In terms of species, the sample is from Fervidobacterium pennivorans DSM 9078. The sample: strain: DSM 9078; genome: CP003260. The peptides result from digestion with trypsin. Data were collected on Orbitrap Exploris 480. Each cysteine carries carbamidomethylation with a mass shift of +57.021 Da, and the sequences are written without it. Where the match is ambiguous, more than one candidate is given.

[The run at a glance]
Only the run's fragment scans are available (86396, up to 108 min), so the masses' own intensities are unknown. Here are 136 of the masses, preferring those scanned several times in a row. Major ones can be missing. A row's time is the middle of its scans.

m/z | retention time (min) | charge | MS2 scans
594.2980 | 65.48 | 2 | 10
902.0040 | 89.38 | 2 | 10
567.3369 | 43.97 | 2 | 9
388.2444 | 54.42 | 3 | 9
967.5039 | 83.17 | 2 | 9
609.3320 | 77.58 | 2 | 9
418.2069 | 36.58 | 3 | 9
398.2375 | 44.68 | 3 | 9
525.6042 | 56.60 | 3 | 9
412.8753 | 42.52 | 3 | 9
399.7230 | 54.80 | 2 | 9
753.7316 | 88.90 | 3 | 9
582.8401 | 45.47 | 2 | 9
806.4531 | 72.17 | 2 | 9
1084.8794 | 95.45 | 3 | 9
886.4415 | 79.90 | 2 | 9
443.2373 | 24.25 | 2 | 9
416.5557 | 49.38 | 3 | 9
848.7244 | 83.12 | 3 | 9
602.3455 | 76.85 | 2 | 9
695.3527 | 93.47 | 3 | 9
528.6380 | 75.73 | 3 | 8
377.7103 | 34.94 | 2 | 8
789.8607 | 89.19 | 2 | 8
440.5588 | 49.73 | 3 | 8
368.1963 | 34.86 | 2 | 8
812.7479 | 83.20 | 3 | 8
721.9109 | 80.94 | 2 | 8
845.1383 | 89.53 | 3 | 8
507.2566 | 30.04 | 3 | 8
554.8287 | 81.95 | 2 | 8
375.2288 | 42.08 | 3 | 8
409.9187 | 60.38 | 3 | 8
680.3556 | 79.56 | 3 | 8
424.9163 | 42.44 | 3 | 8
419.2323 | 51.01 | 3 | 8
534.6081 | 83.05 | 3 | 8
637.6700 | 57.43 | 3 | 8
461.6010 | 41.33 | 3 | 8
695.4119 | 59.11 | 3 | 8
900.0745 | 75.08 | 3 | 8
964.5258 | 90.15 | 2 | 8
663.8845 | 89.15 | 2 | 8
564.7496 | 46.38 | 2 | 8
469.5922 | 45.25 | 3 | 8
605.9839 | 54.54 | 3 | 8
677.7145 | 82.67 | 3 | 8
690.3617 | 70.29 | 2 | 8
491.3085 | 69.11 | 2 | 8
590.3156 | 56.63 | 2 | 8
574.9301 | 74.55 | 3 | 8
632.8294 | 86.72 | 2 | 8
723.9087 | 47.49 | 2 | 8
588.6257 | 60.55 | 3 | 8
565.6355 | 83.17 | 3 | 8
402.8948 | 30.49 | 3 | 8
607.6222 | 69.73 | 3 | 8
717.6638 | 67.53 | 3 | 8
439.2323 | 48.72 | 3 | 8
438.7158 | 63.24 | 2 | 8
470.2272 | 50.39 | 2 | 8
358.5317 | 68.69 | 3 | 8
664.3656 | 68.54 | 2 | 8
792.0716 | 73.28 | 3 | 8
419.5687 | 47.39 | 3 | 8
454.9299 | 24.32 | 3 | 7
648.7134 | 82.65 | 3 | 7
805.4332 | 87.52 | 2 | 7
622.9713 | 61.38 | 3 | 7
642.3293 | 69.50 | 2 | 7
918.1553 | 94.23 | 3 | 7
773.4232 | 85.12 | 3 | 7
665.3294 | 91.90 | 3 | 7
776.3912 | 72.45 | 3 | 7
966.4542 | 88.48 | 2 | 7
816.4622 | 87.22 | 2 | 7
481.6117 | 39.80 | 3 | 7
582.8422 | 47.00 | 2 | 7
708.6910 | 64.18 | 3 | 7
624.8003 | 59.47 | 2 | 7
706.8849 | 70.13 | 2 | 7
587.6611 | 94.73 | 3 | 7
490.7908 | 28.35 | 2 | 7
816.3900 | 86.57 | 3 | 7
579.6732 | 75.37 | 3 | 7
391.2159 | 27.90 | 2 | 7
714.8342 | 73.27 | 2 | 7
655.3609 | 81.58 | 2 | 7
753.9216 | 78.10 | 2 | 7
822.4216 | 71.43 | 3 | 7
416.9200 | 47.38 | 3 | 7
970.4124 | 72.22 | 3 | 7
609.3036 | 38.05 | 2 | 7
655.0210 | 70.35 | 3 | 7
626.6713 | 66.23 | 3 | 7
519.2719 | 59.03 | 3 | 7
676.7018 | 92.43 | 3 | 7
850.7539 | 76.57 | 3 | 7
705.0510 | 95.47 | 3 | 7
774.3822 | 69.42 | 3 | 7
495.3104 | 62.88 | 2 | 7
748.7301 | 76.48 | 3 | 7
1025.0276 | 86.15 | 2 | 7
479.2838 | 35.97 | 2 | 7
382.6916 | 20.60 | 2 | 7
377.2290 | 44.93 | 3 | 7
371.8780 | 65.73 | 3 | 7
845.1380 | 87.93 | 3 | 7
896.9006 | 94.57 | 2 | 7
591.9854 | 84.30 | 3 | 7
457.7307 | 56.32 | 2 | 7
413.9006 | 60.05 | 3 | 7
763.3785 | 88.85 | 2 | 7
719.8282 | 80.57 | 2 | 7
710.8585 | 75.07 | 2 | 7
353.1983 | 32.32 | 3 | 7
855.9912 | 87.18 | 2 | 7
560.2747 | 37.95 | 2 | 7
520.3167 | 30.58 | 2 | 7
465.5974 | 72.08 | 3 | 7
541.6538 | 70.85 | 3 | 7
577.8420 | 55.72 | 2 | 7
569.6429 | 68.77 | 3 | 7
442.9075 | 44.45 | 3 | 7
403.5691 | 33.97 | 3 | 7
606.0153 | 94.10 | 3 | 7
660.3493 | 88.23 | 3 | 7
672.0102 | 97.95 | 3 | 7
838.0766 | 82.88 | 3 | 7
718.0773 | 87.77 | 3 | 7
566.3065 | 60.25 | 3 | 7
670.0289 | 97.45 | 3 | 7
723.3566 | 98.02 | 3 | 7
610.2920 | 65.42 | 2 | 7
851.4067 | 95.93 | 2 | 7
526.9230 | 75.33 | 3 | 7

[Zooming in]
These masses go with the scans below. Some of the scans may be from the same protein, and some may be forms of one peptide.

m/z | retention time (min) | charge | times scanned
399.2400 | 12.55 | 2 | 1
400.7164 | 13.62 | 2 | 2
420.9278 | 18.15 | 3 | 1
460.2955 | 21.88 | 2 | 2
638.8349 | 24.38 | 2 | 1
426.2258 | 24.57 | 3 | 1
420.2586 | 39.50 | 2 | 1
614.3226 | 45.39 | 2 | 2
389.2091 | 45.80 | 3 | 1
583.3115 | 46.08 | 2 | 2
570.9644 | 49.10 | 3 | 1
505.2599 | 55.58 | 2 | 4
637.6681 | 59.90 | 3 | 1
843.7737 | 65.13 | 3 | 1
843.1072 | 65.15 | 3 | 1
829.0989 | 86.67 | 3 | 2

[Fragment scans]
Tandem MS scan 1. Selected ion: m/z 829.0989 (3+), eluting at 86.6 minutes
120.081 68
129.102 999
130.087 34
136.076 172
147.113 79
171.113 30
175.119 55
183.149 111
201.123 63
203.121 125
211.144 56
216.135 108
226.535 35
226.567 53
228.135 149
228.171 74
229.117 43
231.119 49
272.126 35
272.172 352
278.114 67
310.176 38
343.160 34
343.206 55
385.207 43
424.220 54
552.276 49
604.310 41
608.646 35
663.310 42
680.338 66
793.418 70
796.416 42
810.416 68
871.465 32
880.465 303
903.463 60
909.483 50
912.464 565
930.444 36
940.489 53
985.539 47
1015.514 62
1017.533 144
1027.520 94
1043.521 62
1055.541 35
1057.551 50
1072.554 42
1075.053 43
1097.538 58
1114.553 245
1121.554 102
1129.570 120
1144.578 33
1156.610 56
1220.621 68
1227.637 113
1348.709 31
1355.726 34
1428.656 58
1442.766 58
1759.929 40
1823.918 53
Matches: {"VKDLTEDEISKISSFIQQNYK": "99%"}
Peak labels: 120.081 immonium F, 129.102 y(1)-H2O, 130.087 y(1)-NH3, 136.076 immonium Y, 147.113 y(1), 211.144 b(2)-NH3, 228.171 b(2), 310.176 y(2), 424.220 y(3), 552.276 y(4), 663.310 y(5)-NH3, 680.338 y(5), 793.418 y(6), 930.444 b(8), 940.489 y(7), 1015.514 y(17)++, 1027.520 y(8), 1043.521 b(9), 1114.553 y(9), 1129.570 y(19)++, 1227.637 y(10), 1355.726 y(11), 1442.766 y(12)

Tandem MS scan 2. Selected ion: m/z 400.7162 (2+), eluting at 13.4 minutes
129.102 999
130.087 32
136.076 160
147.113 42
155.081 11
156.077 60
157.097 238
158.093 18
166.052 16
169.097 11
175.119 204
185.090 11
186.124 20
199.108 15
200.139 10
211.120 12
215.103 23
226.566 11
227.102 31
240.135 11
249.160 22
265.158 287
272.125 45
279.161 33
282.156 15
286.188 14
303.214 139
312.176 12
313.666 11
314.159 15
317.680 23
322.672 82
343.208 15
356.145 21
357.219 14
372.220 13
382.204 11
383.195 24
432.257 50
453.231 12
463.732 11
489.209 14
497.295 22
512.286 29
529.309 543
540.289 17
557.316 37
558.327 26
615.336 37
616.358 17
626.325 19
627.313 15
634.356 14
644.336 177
Matches: {"GVDPEKR": "98%"}
Peak labels: 129.102 a(2), 157.097 b(2), 158.093 y(1)-NH3, 175.119 y(1), 199.108 internal PE-CO, 215.103 internal VD, 227.102 internal PE, 265.158 y(4)++, 272.125 b(3), 286.188 y(2)-NH3, 303.214 y(2), 314.159 y(5)-NH3++, 322.672 y(5)++, 432.257 y(3), 512.286 y(4)-NH3, 529.309 y(4), 627.313 y(5)-NH3, 644.336 y(5)

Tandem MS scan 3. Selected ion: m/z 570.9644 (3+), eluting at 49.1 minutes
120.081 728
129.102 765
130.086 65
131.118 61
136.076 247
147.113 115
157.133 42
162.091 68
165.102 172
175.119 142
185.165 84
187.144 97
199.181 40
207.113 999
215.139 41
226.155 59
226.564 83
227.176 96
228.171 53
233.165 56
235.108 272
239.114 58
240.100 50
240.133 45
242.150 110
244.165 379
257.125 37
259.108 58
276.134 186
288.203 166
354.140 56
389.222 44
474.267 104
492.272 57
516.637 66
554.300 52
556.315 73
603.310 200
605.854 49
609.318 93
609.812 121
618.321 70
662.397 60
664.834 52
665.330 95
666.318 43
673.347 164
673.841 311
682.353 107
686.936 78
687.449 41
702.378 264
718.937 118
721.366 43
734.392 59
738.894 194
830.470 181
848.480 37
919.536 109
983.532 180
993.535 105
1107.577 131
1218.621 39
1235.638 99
Matches: {"SFIQQNYKVEGELR": "99%"}
Peak labels: 120.081 immonium F, 136.076 immonium Y, 175.119 y(1), 207.113 a(2), 228.171 internal KV, 235.108 b(2), 242.150 internal IQ, 257.125 internal QQ, 288.203 y(2), 474.267 y(4), 603.310 y(5), 609.318 y(10)-H2O++, 609.812 y(10)-NH3++, 618.321 y(10)++, 673.347 y(11)-H2O++, 673.841 y(11)-NH3++, 682.353 y(11)++, 702.378 y(6), 738.894 y(12)++, 830.470 y(7), 993.535 y(8), 1107.577 y(9), 1218.621 y(10)-NH3, 1235.638 y(10)

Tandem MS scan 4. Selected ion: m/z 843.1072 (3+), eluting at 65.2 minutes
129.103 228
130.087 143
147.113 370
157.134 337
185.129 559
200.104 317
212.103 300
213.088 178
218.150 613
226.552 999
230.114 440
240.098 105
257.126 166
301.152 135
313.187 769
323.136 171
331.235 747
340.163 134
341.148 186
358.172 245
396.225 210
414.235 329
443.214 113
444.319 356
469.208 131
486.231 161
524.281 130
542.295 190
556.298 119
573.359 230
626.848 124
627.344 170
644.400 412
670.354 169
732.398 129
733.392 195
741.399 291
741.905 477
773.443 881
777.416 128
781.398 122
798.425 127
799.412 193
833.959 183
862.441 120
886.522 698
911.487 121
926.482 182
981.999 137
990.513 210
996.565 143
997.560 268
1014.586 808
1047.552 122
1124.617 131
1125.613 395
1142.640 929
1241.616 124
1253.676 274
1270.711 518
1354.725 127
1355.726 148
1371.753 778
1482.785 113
Matches: {"ISSFIQQNYKVEGELRTEVMR": "60%"}
Peak labels: 862.441 y(14)++, 926.482 y(15)++, 981.999 y(16)-NH3++, 990.513 y(16)++
Looks chimeric with: IAQTQQQIEAEILAK/2 at m/z 842.47, with 147.113 y(1), 185.129 b(2), 218.150 y(2), 313.187 b(3), 331.235 y(3), 414.235 b(4), 444.319 y(4), 542.295 b(5), 573.359 y(5), 644.400 y(6), 670.354 b(6), 773.443 y(7), 886.522 y(8), 1014.586 y(9), 1142.640 y(10), 1371.753 y(12)

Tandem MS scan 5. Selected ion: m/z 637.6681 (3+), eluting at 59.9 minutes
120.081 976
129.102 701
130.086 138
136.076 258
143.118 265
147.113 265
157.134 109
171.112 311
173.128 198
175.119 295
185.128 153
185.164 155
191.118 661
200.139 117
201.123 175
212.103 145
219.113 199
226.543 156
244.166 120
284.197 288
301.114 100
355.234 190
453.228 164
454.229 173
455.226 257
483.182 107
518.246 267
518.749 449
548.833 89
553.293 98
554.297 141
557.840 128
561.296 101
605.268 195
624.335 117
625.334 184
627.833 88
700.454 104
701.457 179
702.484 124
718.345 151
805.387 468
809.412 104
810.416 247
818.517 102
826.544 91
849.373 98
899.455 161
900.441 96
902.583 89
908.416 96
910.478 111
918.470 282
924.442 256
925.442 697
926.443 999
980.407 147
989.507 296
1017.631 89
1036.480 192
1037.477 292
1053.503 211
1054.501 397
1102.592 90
Matches: {"ISSFIQQNYKVEGELR": "55%", "LGHEVIIIANDCRWSK": "5%"}
Another sequence also explains some of the peaks.
Peak labels, taking the likeliest candidate: 120.081 immonium F, 136.076 immonium Y, 173.128 a(2), 175.119 y(1), 201.123 b(2), 554.297 y(9)++, 899.455 y(15)++, 918.470 b(8)
Looks chimeric with: AVIALSLSCNPK/2 at m/z 636.85, with 147.113 y(1), 171.112 b(2), 244.166 y(2), 284.197 b(3), 355.234 b(4), 605.268 y(5), 805.387 y(7), 989.507 y(9), 1102.592 y(10)

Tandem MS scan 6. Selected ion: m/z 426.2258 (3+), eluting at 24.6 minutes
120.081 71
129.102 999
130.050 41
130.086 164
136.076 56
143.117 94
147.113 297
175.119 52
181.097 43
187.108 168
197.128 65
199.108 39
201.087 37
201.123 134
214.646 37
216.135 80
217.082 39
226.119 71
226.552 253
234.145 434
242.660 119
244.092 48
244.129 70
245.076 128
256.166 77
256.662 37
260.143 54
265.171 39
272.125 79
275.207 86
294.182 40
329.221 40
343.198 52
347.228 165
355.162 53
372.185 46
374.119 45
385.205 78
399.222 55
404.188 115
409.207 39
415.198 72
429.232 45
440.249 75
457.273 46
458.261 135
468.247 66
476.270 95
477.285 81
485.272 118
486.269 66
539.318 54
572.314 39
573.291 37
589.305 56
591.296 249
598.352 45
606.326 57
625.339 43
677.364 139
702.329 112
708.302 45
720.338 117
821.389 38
Matches: {"VKDLTEDEISK": "99%"}
Peak labels: 129.102 y(1)-H2O, 130.086 y(1)-NH3, 147.113 y(1), 216.135 y(2)-H2O, 234.145 y(2), 329.221 y(3)-H2O, 343.198 b(3), 347.228 y(3), 374.119 internal EDE, 458.261 y(4)-H2O, 476.270 y(4), 539.318 b(5)-H2O, 573.291 y(5)-H2O, 589.305 y(10)++, 591.296 y(5), 702.329 y(6)-H2O, 720.338 y(6), 821.389 y(7)
Looks chimeric with: KNEIIAEAMKK/3 at m/z 425.58, with 275.207 y(2), 372.185 b(3), 477.285 y(4), 485.272 b(4), 598.352 b(5), 606.326 y(5), 677.364 y(6)

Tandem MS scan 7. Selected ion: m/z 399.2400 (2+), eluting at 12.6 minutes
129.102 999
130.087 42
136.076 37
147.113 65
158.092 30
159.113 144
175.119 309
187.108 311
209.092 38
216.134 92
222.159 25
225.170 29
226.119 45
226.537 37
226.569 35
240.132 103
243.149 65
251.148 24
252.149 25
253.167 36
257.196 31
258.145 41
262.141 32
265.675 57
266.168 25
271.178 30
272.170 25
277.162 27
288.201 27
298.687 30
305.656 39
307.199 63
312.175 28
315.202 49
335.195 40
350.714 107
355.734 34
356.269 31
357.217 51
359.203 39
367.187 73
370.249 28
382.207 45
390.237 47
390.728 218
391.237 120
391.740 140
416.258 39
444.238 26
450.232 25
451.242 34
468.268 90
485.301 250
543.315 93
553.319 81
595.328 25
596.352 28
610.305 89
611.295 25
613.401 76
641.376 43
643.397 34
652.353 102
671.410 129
Matches: {"KGPRPSR": "45%"}
Peak labels: 158.092 y(1)-NH3, 175.119 y(1), 335.195 y(6)++, 359.203 y(3), 390.237 parent-H2O++, 390.728 parent-NH3++, 595.328 y(5)-NH3, 652.353 y(6)-NH3

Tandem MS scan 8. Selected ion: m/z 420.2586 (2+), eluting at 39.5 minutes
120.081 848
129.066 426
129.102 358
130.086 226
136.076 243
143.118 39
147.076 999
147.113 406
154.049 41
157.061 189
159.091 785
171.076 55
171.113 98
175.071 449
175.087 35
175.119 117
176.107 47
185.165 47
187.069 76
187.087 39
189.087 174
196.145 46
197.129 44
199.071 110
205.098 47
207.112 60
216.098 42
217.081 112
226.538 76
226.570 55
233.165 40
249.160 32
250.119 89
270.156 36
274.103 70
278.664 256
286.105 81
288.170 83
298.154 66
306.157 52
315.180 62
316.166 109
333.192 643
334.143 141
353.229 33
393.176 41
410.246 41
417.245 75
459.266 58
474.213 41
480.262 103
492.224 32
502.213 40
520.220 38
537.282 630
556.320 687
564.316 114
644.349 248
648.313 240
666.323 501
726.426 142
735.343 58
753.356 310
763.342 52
Matches: {"LGLPVRGQ": "98%"}
Peak labels: 129.066 y(1)-H2O, 143.118 a(2), 147.076 y(1), 171.113 b(2), 187.069 y(2)-NH3, 278.664 y(5)++, 353.229 internal PVR, 459.266 y(4), 556.320 y(5), 726.426 y(7)

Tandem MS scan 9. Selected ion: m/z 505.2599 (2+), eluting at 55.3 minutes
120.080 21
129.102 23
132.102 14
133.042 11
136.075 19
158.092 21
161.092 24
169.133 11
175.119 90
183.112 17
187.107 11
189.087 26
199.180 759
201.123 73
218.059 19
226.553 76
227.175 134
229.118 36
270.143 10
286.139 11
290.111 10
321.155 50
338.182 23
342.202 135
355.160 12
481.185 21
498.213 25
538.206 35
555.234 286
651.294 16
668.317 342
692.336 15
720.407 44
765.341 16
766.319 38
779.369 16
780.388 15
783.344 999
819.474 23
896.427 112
Matches: {"LIDIGCYR": "99%"}
Peak labels: 133.042 immonium C(cam), 136.075 immonium Y, 158.092 y(1)-NH3, 175.119 y(1), 199.180 a(2), 201.123 internal ID-CO, 218.059 internal GC, 227.175 b(2), 229.118 internal ID, 286.139 internal DIG, 321.155 y(2)-NH3, 338.182 y(2), 342.202 b(3), 481.185 y(3)-NH3, 498.213 y(3), 538.206 y(4)-NH3, 555.234 y(4), 651.294 y(5)-NH3, 668.317 y(5), 765.341 y(6)-H2O, 766.319 y(6)-NH3, 783.344 y(6), 896.427 y(7)

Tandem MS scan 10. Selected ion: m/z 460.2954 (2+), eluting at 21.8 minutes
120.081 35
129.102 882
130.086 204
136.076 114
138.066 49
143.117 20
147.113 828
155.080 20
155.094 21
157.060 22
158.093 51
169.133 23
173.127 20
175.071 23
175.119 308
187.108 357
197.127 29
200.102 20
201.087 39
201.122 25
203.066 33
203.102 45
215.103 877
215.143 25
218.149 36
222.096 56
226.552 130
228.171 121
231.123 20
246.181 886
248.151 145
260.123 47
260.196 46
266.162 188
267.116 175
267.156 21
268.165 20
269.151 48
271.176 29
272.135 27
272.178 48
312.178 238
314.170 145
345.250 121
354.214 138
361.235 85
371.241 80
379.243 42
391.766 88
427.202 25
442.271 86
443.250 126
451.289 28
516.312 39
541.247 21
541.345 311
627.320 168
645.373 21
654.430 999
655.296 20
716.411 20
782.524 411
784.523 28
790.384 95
Matches: {"HKLGLPVR": "99%"}
Peak labels: 158.093 y(1)-NH3, 175.119 y(1), 248.151 b(2)-H2O, 266.162 b(2), 268.165 internal GLP, 271.176 y(5)++, 354.214 y(3)-NH3, 361.235 b(3)-H2O, 371.241 y(3), 379.243 b(3), 391.766 y(7)++, 451.289 parent-H2O++, 541.345 y(5), 654.430 y(6), 782.524 y(7)

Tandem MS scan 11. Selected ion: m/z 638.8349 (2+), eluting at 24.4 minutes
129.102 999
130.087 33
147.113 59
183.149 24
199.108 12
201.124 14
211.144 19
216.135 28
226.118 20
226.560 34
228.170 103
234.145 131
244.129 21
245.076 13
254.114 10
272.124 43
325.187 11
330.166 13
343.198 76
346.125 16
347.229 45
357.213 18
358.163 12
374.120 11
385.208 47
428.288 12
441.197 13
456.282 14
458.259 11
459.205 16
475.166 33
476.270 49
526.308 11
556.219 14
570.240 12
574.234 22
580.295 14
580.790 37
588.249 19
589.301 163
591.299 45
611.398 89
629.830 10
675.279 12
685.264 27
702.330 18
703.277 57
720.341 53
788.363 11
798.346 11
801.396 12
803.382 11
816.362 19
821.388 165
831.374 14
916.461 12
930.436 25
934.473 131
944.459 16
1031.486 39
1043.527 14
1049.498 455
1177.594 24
The same neutral mass as scan 6, in a different charge state and at about the same time. The peaks in common include scan 6's y(1), y(2), y(3), y(4), y(5), y(6), y(7) and y(10)++.
Matches: {"VKDLTEDEISK": "99%"}
Peak labels: 129.102 y(1)-H2O, 130.087 y(1)-NH3, 147.113 y(1), 201.124 internal IS, 211.144 b(2)-NH3, 216.135 y(2)-H2O, 228.170 b(2), 234.145 y(2), 244.129 internal KD, 245.076 internal ED, 325.187 b(3)-H2O, 330.166 internal DLT, 343.198 b(3), 346.125 internal TED, 347.229 y(3), 357.213 internal KDL, 358.163 internal DEI, 374.120 internal EDE, 428.288 a(4), 456.282 b(4), 458.259 y(4)-H2O, 459.205 internal DLTE, 475.166 internal TEDE, 476.270 y(4), 580.295 y(10)-H2O++, 580.790 y(10)-NH3++, 589.301 y(10)++, 591.299 y(5), 629.830 parent-H2O++, 702.330 y(6)-H2O, 720.341 y(6), 801.396 b(7), 803.382 y(7)-H2O, 821.388 y(7), 916.461 y(8)-H2O, 930.436 b(8), 934.473 y(8), 1031.486 y(9)-H2O, 1043.527 b(9), 1049.498 y(9), 1177.594 y(10)

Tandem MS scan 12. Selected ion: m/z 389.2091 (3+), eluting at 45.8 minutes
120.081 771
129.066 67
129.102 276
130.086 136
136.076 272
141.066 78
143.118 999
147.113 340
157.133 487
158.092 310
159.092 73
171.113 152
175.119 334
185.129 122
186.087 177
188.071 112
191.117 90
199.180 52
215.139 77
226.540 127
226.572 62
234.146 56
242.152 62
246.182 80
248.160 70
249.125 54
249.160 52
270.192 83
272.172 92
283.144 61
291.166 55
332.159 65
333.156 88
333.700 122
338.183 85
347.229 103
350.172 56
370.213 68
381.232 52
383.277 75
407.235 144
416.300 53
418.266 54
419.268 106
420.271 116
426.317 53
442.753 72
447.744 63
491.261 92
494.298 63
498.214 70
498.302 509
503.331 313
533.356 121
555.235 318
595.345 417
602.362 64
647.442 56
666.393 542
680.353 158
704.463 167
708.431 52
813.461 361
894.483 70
Against scan 9, this peptide measures about 156.10 Da heavier. Recurring here: scan 9's y(1), y(2), y(3) and y(4). Shifted by that mass: scan 9's b(2) to 383.277 (b(3) here), b(3) to 498.302 (b(4) here).
Matches: {"RLIDIGCYR": "99%"}
Peak labels: 136.076 immonium Y, 158.092 y(1)-NH3, 175.119 y(1), 270.192 b(2), 338.183 y(2), 383.277 b(3), 498.214 y(3), 498.302 b(4), 555.235 y(4)

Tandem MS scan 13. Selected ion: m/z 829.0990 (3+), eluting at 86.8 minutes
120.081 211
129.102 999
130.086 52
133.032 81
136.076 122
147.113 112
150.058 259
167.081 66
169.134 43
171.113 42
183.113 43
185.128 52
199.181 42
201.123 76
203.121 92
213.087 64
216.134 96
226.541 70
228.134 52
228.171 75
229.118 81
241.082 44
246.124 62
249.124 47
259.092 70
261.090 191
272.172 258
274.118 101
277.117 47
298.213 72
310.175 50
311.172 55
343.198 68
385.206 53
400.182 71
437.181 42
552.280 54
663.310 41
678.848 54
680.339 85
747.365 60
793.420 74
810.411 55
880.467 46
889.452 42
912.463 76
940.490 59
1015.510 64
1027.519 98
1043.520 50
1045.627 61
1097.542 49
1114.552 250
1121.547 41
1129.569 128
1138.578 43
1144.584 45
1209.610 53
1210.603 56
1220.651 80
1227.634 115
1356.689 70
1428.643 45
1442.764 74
Same precursor as scan 1 and at about the same time. Shared peaks include scan 1's y(6), y(7), y(8), y(9), y(10), y(12), y(17)++ and y(19)++.
Matches: {"VKDLTEDEISKISSFIQQNYK": "99%"}
Peak labels: 120.081 immonium F, 129.102 y(1)-H2O, 130.086 y(1)-NH3, 136.076 immonium Y, 147.113 y(1), 228.171 b(2), 310.175 y(2), 343.198 b(3), 552.280 y(4), 663.310 y(5)-NH3, 680.339 y(5), 793.420 y(6), 940.490 y(7), 1015.510 y(17)++, 1027.519 y(8), 1043.520 b(9), 1114.552 y(9), 1129.569 y(19)++, 1209.610 y(10)-H2O, 1210.603 y(10)-NH3, 1227.634 y(10), 1442.764 y(12)

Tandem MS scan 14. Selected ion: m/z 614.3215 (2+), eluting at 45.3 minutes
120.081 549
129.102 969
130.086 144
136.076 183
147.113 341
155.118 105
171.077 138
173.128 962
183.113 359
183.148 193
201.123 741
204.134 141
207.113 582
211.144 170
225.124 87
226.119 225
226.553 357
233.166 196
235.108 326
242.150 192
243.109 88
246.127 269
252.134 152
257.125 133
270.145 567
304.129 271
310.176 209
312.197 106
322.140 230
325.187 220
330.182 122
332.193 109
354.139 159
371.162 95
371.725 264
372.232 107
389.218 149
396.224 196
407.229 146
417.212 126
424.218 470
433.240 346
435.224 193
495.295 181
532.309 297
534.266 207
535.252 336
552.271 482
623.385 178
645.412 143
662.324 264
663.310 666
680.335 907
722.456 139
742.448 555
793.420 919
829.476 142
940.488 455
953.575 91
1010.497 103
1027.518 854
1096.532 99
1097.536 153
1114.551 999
Compared with scan 1, this peptide measures about 1257.65 Da lighter. The peaks in common include scan 1's y(2), y(3), y(4), y(5), y(6), y(7), y(8) and y(9).
Matches: {"ISSFIQQNYK": "99%"}
Peak labels: 120.081 immonium F, 129.102 y(1)-H2O, 130.086 y(1)-NH3, 136.076 immonium Y, 147.113 y(1), 173.128 a(2), 183.113 b(2)-H2O, 201.123 b(2), 207.113 internal SF-CO, 235.108 internal SF, 242.150 internal IQ, 243.109 internal QN, 257.125 internal QQ, 270.145 b(3)-H2O, 304.129 internal SSF-H2O, 310.176 y(2), 322.140 internal SSF, 389.218 internal FIQ, 407.229 a(4), 417.212 b(4)-H2O, 424.218 y(3), 435.224 b(4), 534.266 y(4)-H2O, 535.252 y(4)-NH3, 552.271 y(4), 663.310 y(5)-NH3, 680.335 y(5), 793.420 y(6), 940.488 y(7), 1010.497 y(8)-NH3, 1027.518 y(8), 1096.532 y(9)-H2O, 1114.551 y(9)
Looks chimeric with: KVPQVAVTSTSPLVTQGK/3 at m/z 614.02, with 204.134 y(2), 332.193 y(3), 433.240 y(4), 532.309 y(5), 623.385 b(6), 722.456 b(7), 742.448 y(7), 829.476 y(8)

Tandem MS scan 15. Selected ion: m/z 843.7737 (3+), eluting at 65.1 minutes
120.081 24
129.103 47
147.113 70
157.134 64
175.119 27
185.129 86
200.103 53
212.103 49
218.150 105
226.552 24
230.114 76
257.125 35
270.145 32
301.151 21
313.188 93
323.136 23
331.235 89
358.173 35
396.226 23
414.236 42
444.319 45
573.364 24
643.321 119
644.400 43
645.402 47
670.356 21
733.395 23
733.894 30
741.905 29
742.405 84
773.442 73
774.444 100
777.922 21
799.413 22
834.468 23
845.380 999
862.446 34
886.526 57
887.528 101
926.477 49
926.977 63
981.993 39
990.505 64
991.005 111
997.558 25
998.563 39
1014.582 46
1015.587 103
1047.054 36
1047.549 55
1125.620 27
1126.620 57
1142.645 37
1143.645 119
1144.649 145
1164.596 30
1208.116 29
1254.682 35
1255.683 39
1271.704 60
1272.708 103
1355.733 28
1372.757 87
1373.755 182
Matches: {"ISSFIQQNYKVEGELRTEVMR as its M+2 isotope": "90%"}
Peak labels: 120.081 immonium F, 175.119 y(1), 270.145 b(3)-H2O, 862.446 y(14)++, 926.477 y(15)++, 926.977 y(15)++ M+1, 981.993 y(16)-NH3++, 990.505 y(16)++, 991.005 y(16)++ M+1, 1047.054 y(17)++, 1047.549 y(17)++ M+1

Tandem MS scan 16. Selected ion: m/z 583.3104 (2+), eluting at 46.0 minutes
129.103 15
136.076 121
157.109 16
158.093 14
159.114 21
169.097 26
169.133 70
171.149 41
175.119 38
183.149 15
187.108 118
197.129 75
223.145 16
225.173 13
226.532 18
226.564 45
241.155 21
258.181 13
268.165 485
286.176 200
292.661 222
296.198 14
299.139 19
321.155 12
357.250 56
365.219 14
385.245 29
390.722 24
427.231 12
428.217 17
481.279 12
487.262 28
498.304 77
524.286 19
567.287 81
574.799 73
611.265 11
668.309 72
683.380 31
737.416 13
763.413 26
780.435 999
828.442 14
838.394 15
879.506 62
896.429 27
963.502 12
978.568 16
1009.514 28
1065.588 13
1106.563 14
Relative to scan 9, this peptide measures about 156.10 Da heavier. Shared peaks include scan 9's y(1) and y(7). Shifted by that mass: scan 9's b(3) to 498.304 (b(4) here).
Matches: {"RLIDIGCYR": "90%"}
Peak labels: 136.076 immonium Y, 157.109 y(1)-H2O, 158.093 y(1)-NH3, 175.119 y(1), 321.155 y(2)-NH3, 481.279 b(4)-NH3, 498.304 b(4), 574.799 parent-NH3++, 828.442 b(7), 896.429 y(7), 1009.514 y(8)
Looks chimeric with: VSVVPVPPTNR/2 at m/z 582.84, with 187.108 b(2), 286.176 b(3), 385.245 b(4), 487.262 y(4), 683.380 y(6), 780.435 y(7), 879.506 y(8), 978.568 y(9)

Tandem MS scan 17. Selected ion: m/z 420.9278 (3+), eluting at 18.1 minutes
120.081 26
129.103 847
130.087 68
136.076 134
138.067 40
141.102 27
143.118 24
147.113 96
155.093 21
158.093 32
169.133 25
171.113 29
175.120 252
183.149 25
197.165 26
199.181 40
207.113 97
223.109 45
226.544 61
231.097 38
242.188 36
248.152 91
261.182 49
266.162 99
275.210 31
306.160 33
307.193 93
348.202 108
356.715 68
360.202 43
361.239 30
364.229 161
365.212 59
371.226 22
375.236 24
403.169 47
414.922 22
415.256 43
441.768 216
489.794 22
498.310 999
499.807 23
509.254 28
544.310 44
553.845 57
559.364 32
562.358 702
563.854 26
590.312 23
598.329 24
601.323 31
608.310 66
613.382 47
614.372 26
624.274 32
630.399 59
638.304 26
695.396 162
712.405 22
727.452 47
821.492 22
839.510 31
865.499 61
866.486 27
Relative to scan 10, the neutral mass is about 341.19 Da heavier. The peaks in common include that scan's b(2) and y(1). Moved by the same mass, divided by the ion's charge: scan 10's y(5)++ to 441.768 (y(8)++ here), y(7)++ to 562.358 (y(10)++ here).
Matches: {"HKLGLPVRGQR": "98%"}
Peak labels: 143.118 internal LG-CO, 158.093 y(1)-NH3, 171.113 internal LG, 175.120 y(1), 242.188 internal KL, 248.152 b(2)-H2O, 266.162 b(2), 348.202 y(6)-NH3++, 356.715 y(6)++, 360.202 y(3), 361.239 b(3)-H2O, 414.922 parent-H2O+++, 415.256 parent-NH3+++, 441.768 y(8)++, 489.794 y(9)-NH3++, 498.310 y(9)++, 553.845 y(10)-NH3++, 562.358 y(10)++, 695.396 y(6)-NH3, 865.499 y(8)-NH3

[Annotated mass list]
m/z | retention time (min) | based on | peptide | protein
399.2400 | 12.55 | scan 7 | KGPRPSR (only a guess) | rpsM, if the peptide is right
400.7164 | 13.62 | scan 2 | GVDPEKR | rpsM
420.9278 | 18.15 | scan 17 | HKLGLPVRGQR | rpsM
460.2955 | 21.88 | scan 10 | HKLGLPVR | rpsM
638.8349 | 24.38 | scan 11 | VKDLTEDEISK | rpsM
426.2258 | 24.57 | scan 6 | VKDLTEDEISK | rpsM
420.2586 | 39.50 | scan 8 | LGLPVRGQ | rpsM
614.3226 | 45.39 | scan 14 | ISSFIQQNYK | rpsM
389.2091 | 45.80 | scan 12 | RLIDIGCYR | rpsM
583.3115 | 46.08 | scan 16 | RLIDIGCYR | rpsM
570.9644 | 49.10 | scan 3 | SFIQQNYKVEGELR | rpsM
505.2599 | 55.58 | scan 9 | LIDIGCYR | rpsM
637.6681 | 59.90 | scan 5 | ISSFIQQNYKVEGELR (uncertain) | rpsM, if the peptide is right
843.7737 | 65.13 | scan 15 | ISSFIQQNYKVEGELRTEVMR as its M+2 isotope | rpsM
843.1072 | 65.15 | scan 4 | ISSFIQQNYKVEGELRTEVMR (uncertain) | rpsM, if the peptide is right
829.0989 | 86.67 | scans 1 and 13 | VKDLTEDEISKISSFIQQNYK | rpsM

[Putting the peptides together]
- Scans 1, 2, 3, 6, 8, 9, 10, 11, 12, 13, 14, 15, 16 and 17: 11 peptides of Small ribosomal subunit protein uS13 (rpsM, H9UD72). These scans cover residues 38-76, 80-88 and 92-102 of its 123 residues. Scans 4, 5 and 7 may belong here too.